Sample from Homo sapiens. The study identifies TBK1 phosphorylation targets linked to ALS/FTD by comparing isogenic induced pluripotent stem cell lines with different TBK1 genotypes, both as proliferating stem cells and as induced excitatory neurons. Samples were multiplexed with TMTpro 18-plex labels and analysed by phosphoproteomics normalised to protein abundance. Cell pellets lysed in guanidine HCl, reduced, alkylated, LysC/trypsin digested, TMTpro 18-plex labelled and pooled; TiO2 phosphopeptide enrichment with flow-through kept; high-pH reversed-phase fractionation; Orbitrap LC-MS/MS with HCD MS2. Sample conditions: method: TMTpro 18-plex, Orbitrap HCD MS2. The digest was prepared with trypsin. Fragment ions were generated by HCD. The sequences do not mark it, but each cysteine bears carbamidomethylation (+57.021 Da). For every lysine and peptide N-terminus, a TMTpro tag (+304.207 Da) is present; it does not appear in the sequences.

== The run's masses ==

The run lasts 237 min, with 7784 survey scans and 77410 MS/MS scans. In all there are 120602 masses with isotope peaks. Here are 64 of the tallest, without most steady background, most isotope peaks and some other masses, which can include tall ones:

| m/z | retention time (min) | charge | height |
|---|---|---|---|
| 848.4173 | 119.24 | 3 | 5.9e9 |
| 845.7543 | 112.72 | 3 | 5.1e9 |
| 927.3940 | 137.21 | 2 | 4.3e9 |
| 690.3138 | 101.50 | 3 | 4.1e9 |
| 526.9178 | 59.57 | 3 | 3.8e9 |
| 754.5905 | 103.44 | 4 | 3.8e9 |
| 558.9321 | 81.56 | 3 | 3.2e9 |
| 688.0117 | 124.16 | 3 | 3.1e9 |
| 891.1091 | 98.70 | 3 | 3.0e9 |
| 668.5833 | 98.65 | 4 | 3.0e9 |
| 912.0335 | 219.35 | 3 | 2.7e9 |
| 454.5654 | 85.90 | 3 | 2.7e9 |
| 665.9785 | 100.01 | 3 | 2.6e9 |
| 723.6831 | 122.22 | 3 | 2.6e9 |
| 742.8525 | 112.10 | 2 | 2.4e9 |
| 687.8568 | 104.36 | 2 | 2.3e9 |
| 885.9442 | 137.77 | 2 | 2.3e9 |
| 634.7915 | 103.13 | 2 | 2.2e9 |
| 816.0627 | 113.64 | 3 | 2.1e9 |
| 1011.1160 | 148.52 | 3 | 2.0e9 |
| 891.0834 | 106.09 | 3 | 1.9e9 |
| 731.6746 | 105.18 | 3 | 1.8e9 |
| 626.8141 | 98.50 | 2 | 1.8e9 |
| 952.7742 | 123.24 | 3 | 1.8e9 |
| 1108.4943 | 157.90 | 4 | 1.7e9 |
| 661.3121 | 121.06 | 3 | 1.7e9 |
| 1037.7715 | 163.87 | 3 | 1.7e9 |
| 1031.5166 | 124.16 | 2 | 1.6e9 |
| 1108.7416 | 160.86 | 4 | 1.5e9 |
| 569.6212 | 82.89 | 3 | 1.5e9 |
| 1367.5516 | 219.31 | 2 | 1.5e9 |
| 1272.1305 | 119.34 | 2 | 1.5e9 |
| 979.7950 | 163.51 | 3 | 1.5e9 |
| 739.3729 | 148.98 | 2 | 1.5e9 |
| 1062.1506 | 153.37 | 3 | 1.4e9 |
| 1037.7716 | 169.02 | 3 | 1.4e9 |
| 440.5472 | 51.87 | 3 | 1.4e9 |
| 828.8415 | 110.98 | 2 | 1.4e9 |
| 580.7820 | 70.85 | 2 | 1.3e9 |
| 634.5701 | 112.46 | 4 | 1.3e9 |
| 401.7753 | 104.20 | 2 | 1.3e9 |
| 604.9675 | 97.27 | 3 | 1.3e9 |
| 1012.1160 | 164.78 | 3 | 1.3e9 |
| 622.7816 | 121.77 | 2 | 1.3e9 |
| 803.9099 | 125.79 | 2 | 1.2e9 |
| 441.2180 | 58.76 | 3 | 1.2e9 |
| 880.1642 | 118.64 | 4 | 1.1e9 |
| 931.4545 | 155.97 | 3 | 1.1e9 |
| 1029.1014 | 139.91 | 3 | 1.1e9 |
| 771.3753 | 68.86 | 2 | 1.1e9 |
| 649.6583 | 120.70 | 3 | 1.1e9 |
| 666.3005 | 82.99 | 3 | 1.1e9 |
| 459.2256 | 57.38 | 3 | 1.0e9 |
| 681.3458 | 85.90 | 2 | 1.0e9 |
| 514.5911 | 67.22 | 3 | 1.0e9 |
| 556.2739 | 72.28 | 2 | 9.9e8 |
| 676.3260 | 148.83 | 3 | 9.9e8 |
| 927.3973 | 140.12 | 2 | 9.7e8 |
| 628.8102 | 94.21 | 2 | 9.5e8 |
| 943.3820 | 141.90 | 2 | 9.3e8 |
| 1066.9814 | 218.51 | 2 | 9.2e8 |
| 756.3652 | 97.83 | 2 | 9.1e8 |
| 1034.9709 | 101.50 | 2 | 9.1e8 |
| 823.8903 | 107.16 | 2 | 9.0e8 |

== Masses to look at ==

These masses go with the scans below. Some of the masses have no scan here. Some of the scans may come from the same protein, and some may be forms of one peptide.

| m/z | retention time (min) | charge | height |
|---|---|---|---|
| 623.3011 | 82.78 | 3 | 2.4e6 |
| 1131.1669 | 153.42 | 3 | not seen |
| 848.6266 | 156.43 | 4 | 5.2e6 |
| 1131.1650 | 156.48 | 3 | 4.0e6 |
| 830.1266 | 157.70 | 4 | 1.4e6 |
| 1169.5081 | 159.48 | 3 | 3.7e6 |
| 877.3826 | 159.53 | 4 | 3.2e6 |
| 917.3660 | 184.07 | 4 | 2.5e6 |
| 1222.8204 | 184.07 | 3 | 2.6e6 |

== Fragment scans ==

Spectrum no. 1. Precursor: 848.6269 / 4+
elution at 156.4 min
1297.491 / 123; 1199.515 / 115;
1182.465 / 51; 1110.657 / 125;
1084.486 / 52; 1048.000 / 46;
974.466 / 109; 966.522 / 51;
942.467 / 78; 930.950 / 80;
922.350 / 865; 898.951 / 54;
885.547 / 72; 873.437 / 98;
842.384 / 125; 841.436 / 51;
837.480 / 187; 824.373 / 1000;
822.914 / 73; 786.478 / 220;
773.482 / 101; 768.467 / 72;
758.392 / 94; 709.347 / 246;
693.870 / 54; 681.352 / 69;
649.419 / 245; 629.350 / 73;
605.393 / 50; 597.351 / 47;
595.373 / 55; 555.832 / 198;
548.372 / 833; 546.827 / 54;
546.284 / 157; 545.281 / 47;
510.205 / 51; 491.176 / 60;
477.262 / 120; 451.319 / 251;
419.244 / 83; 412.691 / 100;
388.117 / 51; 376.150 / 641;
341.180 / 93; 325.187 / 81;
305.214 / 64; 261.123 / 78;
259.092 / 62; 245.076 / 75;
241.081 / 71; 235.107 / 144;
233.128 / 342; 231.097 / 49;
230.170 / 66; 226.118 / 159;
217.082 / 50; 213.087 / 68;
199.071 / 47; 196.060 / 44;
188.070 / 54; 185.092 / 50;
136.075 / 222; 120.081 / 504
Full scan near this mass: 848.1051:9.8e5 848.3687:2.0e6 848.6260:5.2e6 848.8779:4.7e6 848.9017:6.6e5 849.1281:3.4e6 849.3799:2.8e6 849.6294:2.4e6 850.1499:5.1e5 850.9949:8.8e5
Putative peptide: GDS(+79.97)YDPYDFSDTEEEM(+15.99)PQVHTPK
Confidence in the match: 99%
Other contenders: n/a
What each peak is:
824.373	b(5)-98
922.350	b(5)
548.372	y(2)
376.150	int(YDP)
120.081	imm(F)
233.128	int(PY-28)
451.319	y(1)
709.347	b(4)-98
649.419	y(3)
136.075	imm(Y)
786.478	y(4)
555.832	y(7)^2+
226.118	int(PQ)
546.284	b(3)-98
235.107	int(FS)
1110.657	y(7)
1297.491	b(8)
477.262	b(2)
1199.515	b(8)-98
974.466	y(14)^2+
873.437	y(12)^2+
758.392	y(10)^2+
325.187	int(PQV)
930.950	y(13)^2+
261.123	int(PY)
942.467	y(14)-64^2+
822.914	y(11)^2+
629.350	y(8)^2+
768.467	y(4)-18
885.547	y(5)
241.081	int(EE-18)
213.087	int(DP)
305.214	whole tag
259.092	int(EE)
491.176	int(DPYD)
693.870	y(9)^2+
546.827	y(7)-18^2+
898.951	y(13)-64^2+
1084.486	b(7)-98
1182.465	b(7)
841.436	y(12)-64^2+
217.082	int(DT)
185.092	int(DP-28)
231.097	int(TE)
199.071	int(DT-18)
597.351	y(8)-64^2+
1048.000	y(15)^2+

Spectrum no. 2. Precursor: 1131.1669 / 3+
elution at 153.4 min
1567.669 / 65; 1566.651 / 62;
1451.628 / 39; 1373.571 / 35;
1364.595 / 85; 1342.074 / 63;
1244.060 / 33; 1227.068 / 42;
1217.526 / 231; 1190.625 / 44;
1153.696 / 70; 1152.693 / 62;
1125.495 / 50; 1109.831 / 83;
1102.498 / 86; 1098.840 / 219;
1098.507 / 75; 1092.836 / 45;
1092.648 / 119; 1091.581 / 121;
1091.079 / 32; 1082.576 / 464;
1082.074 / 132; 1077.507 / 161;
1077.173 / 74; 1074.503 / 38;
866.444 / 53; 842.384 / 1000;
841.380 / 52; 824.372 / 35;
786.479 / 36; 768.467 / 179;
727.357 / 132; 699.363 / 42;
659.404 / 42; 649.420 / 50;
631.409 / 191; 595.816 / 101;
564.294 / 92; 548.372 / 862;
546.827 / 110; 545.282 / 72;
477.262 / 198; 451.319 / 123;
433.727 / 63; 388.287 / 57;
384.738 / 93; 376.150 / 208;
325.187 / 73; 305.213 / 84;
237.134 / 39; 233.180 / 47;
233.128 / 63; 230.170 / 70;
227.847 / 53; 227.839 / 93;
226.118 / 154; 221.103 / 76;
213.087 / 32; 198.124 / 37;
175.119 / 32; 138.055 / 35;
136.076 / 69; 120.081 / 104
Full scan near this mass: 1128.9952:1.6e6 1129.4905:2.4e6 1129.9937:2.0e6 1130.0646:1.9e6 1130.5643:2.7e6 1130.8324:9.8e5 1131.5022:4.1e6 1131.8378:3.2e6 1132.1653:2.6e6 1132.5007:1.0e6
Same neutral mass as scan 1, in a different charge state, but 3 min earlier. A modification may sit on another residue here, which would move the fragments between the two sites. Recurring here: scan 1's b(2), y(1) and y(2).
Putative peptide: GDSYDPYDFSDTEEEM(+15.99)PQVHT(+79.97)PK
Confidence in the match: 99%
Other contenders: n/a
What each peak is:
842.384	b(5)
548.372	y(2)
1217.526	b(8)
1098.840	precursor-98^3+ M+1
376.150	int(YDP)
477.262	b(2)
631.409	y(3)-98
768.467	y(4)-98
226.118	int(PQ)
727.357	b(4)
451.319	y(1)
1092.648	y(7)-98
546.827	y(7)-98^2+
120.081	imm(F)
595.816	y(7)^2+
384.738	y(4)-98^2+
564.294	b(3)
1102.498	b(7)
1364.595	b(9)
305.213	whole tag
1109.831	precursor-64^3+
1098.507	precursor-98^3+
325.187	int(PQV)
136.076	imm(Y)
433.727	y(4)^2+
1566.651	b(11)
866.444	y(4)
1125.495	precursor-17^3+
1190.625	y(7)
699.363	a(4)
1451.628	b(10)
237.134	int(VH)
1074.503	a(7)
198.124	int(PQ-28)
1373.571	b(21)-98^2+
824.372	b(5)-18
213.087	int(DP)

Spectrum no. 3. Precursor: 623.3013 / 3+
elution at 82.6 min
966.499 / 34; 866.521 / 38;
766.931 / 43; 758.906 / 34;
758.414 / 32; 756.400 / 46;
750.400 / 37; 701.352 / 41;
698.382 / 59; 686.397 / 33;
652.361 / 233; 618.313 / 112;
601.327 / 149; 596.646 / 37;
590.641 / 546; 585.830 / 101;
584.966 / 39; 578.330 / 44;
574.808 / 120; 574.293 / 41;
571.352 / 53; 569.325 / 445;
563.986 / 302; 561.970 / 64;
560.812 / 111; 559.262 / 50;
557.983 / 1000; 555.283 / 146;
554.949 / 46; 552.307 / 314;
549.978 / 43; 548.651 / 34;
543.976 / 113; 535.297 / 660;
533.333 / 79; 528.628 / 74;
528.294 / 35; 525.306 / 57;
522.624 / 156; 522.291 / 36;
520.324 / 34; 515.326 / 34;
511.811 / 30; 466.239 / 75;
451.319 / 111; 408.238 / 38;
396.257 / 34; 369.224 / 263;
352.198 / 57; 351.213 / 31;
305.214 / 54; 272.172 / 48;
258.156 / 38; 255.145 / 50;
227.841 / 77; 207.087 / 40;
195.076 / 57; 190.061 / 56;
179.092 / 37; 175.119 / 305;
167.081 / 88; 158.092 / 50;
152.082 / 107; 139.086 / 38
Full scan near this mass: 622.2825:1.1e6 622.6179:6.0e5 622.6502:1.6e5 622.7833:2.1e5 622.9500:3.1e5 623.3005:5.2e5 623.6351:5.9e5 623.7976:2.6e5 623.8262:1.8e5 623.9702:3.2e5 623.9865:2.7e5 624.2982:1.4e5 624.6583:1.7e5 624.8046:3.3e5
Putative peptide: ARPAPS(+79.97)RDPS(+79.97)PPR
Confidence in the match: 99%
Other contenders: n/a
What each peak is:
535.297	y(5)-98
590.641	precursor-98^3+
569.325	b(8)-98^2+
175.119	y(1)
369.224	y(3)
618.313	b(8)^2+
352.198	y(3)-17
305.214	whole tag
158.092	y(1)-17
255.145	y(2)-17
272.172	y(2)
701.352	b(10)-98^2+
866.521	b(6)-98
515.326	b(2)-17
351.213	y(3)-18
511.811	b(7)-98^2+

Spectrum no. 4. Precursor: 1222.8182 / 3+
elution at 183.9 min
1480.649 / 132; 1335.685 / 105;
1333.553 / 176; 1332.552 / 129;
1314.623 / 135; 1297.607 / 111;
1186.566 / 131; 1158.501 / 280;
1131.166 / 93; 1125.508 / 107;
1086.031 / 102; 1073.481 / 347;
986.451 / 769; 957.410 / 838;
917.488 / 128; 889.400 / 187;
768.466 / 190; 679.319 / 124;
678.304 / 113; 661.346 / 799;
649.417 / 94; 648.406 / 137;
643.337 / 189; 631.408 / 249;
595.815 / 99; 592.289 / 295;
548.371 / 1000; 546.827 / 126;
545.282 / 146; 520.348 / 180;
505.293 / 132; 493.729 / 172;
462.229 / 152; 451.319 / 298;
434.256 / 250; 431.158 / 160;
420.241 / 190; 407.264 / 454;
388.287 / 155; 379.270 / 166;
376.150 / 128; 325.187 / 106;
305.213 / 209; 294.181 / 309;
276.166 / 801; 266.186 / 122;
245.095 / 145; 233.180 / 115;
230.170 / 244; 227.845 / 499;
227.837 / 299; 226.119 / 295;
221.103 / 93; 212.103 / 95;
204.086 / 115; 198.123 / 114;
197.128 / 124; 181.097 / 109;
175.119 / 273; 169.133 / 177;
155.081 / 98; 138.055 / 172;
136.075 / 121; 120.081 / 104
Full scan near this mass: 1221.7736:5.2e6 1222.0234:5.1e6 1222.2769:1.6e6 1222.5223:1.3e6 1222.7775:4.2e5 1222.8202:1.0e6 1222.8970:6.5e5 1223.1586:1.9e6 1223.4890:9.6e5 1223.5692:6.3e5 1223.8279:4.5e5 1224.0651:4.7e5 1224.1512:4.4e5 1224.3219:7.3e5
Relative to scan 2, this peptide measures about 274.95 Da heavier. Shared peaks include scan 2's y(1), y(2) and y(7)^2+.
Putative peptide: DGDSYDPYDFS(+79.97)DT(+79.97)EEEM(+15.99)PQVHT(+79.97)PK
Confidence in the match: 80%
Other contenders: n/a
What each peak is:
548.371	y(2)
957.410	b(6)
451.319	y(1)
592.289	b(3)
631.408	y(3)-98
305.213	whole tag
420.241	b(1)
768.466	y(4)-98
1333.553	b(9) M+1
1332.552	b(9)
376.150	int(YDP)
546.827	y(7)-98^2+
679.319	b(4)
136.075	imm(Y)
325.187	int(PQV)
120.081	imm(F)
595.815	y(7)^2+

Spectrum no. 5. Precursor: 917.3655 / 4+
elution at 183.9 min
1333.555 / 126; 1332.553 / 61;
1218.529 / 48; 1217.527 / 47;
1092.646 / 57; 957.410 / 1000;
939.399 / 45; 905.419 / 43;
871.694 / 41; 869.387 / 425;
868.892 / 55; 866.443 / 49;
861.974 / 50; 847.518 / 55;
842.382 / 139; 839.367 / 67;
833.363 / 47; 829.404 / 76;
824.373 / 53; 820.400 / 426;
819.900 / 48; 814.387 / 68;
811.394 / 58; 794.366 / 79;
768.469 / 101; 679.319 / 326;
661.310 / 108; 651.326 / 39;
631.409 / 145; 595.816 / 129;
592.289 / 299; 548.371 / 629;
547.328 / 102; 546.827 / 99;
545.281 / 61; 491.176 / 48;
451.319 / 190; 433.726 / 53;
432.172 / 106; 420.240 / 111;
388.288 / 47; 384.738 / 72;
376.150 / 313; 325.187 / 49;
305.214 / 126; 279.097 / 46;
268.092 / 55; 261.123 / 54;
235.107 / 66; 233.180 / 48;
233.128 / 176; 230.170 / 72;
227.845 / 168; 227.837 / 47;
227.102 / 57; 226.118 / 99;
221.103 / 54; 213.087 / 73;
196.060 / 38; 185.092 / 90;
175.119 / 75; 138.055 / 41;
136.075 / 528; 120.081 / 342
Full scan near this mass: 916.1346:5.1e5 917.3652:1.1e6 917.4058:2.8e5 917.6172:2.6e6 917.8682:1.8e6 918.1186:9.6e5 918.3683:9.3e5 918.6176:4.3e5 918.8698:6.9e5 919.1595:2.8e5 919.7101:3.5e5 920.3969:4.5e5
Against scan 2, the neutral mass is about 274.95 Da heavier. The peaks in common include that scan's y(1), y(2), y(4), y(4)^2+ and y(7)^2+.
Putative peptide: DGDSYDPYDFS(+79.97)DT(+79.97)EEEM(+15.99)PQVHT(+79.97)PK
Confidence in the match: 90%
Other contenders: n/a
What each peak is:
957.410	b(6)
548.371	y(2)
136.075	imm(Y)
120.081	imm(F)
679.319	b(4)
376.150	int(YDP)
592.289	b(3)
451.319	y(1)
233.128	int(PY-28)
631.409	y(3)-98
842.382	b(5)
595.816	y(7)^2+
305.214	whole tag
420.240	b(1)
661.310	b(4)-18
547.328	y(7)-98^2+ M+1
768.469	y(4)-98
546.827	y(7)-98^2+
226.118	int(PQ)
185.092	int(DP-28)
213.087	int(DP)
384.738	y(4)-98^2+
814.387	a(5)
1332.553	b(9)
1092.646	y(7)-98
261.123	int(PY)
433.726	y(4)^2+
824.373	b(5)-18
866.443	y(4)
325.187	int(PQV)
491.176	int(DPYD)
1218.529	b(8) M+1
1217.527	b(8)
279.097	int(YD)
939.399	b(6)-18
651.326	a(4)

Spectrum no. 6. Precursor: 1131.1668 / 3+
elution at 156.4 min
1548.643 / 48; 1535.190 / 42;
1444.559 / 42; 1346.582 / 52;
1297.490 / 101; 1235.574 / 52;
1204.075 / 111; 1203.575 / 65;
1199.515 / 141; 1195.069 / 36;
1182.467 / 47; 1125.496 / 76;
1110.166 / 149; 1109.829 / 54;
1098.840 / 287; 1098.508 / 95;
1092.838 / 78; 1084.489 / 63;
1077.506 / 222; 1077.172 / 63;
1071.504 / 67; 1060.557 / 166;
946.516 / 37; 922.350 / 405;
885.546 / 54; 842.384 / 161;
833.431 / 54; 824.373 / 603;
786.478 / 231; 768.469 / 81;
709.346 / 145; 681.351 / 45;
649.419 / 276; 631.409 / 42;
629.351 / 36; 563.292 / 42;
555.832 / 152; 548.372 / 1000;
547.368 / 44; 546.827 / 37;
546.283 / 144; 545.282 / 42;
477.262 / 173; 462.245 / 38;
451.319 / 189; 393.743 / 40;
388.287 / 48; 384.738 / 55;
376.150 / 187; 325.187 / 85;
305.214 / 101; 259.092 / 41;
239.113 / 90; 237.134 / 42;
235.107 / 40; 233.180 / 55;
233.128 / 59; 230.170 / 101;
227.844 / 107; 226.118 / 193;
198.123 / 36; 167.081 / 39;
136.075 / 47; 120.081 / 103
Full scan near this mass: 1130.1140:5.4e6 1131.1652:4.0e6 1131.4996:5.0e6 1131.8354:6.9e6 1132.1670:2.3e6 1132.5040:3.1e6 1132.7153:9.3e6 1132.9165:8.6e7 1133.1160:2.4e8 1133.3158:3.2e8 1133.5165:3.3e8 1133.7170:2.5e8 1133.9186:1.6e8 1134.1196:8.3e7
The same neutral mass as scan 1, in a different charge state and at about the same time. Shared peaks include that scan's b(8), y(1), y(2), y(3), y(4), y(5), y(7)^2+ and y(8)^2+.
Putative peptide: GDS(+79.97)YDPYDFSDTEEEM(+15.99)PQVHTPK
Confidence in the match: 99%
Other contenders: n/a
What each peak is:
548.372	y(2)
824.373	b(5)-98
922.350	b(5)
1098.840	precursor-98^3+ M+1
649.419	y(3)
786.478	y(4)
226.118	int(PQ)
451.319	y(1)
376.150	int(YDP)
477.262	b(2)
555.832	y(7)^2+
1110.166	precursor-64^3+ M+1
709.346	b(4)-98
546.283	b(3)-98
1199.515	b(8)-98
1204.075	y(18)-64^2+ M+1
120.081	imm(F)
1297.490	b(8)
305.214	whole tag
1098.508	precursor-98^3+
239.113	int(HT)
325.187	int(PQV)
768.469	y(4)-18
1125.496	precursor-17^3+
1203.575	y(18)-64^2+
1084.489	b(7)-98
384.738	y(4)-18^2+
885.546	y(5)
1109.829	precursor-64^3+
1235.574	y(18)^2+
1346.582	b(9)-98
1548.643	b(11)-98
136.075	imm(Y)
1182.467	b(7)
1444.559	b(9)
237.134	int(VH)
563.292	int(PQVHT)
631.409	y(3)-18
259.092	int(EE)
393.743	y(4)^2+
235.107	int(FS)
462.245	int(PQVH)
546.827	y(7)-18^2+
629.351	y(8)^2+
198.123	int(PQ-28)

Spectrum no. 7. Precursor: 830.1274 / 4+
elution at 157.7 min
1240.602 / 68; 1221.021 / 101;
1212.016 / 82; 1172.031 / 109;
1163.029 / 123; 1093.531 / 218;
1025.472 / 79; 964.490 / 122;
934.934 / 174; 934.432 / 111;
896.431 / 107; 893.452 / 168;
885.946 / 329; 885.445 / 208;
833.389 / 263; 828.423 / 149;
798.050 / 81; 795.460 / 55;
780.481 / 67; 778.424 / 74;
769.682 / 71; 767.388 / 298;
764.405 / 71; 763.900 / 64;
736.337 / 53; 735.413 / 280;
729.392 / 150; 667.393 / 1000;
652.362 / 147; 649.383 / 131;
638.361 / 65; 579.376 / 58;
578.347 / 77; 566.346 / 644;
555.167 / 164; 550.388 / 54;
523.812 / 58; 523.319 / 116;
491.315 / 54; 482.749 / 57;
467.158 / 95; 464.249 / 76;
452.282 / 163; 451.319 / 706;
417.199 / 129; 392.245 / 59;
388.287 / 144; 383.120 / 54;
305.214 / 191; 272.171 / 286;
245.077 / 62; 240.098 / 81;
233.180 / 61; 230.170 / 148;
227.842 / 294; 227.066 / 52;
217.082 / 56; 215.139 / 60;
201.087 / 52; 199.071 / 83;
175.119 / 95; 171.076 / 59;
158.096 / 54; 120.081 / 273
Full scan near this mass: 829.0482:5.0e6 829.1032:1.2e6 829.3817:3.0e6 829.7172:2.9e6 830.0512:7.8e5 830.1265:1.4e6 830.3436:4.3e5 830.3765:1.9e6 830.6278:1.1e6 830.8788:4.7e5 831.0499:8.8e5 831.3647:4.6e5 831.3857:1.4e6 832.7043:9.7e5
Putative peptide: FAEDEEKS(+79.97)ENSS(+79.97)EDGDITDK
Confidence in the match: 55%
Other contenders: FAEDEEKS(+79.97)ENS(+79.97)SEDGDITDK (prob. 40%)
Too few site-determining ions to place the modification firmly.
What each peak is (first sequence):
667.393	y(3)
451.319	y(1)
566.346	y(2)
885.946	b(10)-98^2+ M+1
767.388	b(4)
120.081	imm(F)
885.445	b(10)-98^2+
305.214	whole tag
934.934	b(10)^2+ M+1
452.282	b(1)
729.392	b(7)^2+
828.423	b(9)-98^2+
652.362	b(3)
649.383	y(3)-18
523.319	b(2)
934.432	b(10)^2+
896.431	b(5)
199.071	int(TD-18)
1025.472	b(6)
764.405	b(8)-98^2+ M+1
780.481	y(4)
763.900	b(8)-98^2+
245.077	int(ED)
215.139	int(IT)
217.082	int(TD)
227.066	int(ED-18)
201.087	int(AE)

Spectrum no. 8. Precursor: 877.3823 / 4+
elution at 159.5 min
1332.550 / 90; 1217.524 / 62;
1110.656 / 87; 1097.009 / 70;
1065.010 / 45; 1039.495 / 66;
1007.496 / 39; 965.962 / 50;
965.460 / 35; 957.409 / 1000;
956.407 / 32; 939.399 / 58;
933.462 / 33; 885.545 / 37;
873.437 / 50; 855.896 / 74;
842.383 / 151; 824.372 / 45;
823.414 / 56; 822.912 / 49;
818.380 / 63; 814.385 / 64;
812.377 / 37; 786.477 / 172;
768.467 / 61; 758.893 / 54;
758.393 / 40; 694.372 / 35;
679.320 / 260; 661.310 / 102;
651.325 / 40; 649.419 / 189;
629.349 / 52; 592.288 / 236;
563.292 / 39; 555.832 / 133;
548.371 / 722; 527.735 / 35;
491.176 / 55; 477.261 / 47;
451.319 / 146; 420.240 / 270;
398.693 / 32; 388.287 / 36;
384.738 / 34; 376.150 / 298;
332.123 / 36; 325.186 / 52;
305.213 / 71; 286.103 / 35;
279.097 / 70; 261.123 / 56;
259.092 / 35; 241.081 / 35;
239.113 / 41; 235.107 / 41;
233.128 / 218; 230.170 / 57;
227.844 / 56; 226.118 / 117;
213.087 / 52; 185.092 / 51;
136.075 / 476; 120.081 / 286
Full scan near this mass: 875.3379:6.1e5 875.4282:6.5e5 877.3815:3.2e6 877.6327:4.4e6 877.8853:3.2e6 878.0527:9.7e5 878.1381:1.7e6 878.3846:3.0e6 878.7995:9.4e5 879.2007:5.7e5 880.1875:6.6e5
Relative to scan 5, the neutral mass is about 159.93 Da lighter. Shared peaks include scan 5's b(3), b(4), b(5), b(6), b(8), b(9), y(1) and y(2).
Putative peptide: DGDSYDPYDFS(+79.97)DTEEEM(+15.99)PQVHTPK
Confidence in the match: 95%
Other contenders: DGDSYDPYDFSDT(+79.97)EEEM(+15.99)PQVHTPK (prob. 5%)
Too few site-determining ions to place the modification firmly.
What each peak is (first sequence):
957.409	b(6)
548.371	y(2)
136.075	imm(Y)
376.150	int(YDP)
120.081	imm(F)
420.240	b(1)
679.320	b(4)
592.288	b(3)
233.128	int(PY-28)
649.419	y(3)
786.477	y(4)
842.383	b(5)
451.319	y(1)
555.832	y(7)^2+
226.118	int(PQ)
661.310	b(4)-18
1332.550	b(9)
1110.656	y(7)
305.213	whole tag
279.097	int(YD)
814.385	a(5)
1217.524	b(8)
768.467	y(4)-18
939.399	b(6)-18
261.123	int(PY)
823.414	y(11)^2+ M+1
491.176	int(DPYD)
758.893	y(10)^2+ M+1
213.087	int(DP)
325.186	int(PQV)
629.349	y(8)^2+
185.092	int(DP-28)
873.437	y(12)^2+
965.962	y(14)-98^2+ M+1
822.912	y(11)^2+
477.261	b(2)
824.372	b(5)-18
239.113	int(HT)
758.393	y(10)^2+
651.325	a(4)
563.292	int(PQVHT)
885.545	y(5)
965.460	y(14)-98^2+
241.081	int(EE-18)
259.092	int(EE)
384.738	y(4)-18^2+

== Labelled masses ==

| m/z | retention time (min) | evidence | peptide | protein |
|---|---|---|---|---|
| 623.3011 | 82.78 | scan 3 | ARPAPS(+79.97)RDPS(+79.97)PPR | NOM1 |
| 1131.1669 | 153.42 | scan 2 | GDSYDPYDFSDTEEEM(+15.99)PQVHT(+79.97)PK | MCM3 |
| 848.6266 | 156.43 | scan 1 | GDS(+79.97)YDPYDFSDTEEEM(+15.99)PQVHTPK | MCM3 |
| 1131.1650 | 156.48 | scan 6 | GDS(+79.97)YDPYDFSDTEEEM(+15.99)PQVHTPK | MCM3 |
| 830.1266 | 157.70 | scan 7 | FAEDEEKS(+79.97)ENSS(+79.97)EDGDITDK (site uncertain) | NOM1 |
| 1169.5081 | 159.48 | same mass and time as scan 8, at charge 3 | DGDSYDPYDFS(+79.97)DTEEEM(+15.99)PQVHTPK (site uncertain) | MCM3 |
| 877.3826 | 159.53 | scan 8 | DGDSYDPYDFS(+79.97)DTEEEM(+15.99)PQVHTPK (site uncertain) | MCM3 |
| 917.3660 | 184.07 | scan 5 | DGDSYDPYDFS(+79.97)DT(+79.97)EEEM(+15.99)PQVHT(+79.97)PK | MCM3 |
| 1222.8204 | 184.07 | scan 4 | DGDSYDPYDFS(+79.97)DT(+79.97)EEEM(+15.99)PQVHT(+79.97)PK (uncertain) | MCM3, if the peptide is right |

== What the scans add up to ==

- Scans 1, 2, 5, 6 and 8: 2 peptides of DNA replication licensing factor MCM3 (MCM3, P25205). These scans cover residues 701-724 of its 808 residues. Scan 4 may belong here too.
- Scans 3 and 7: 2 peptides of Nucleolar MIF4G domain-containing protein 1 (NOM1, Q5C9Z4). These scans cover residues 130-142 and 310-329 of its 860 residues.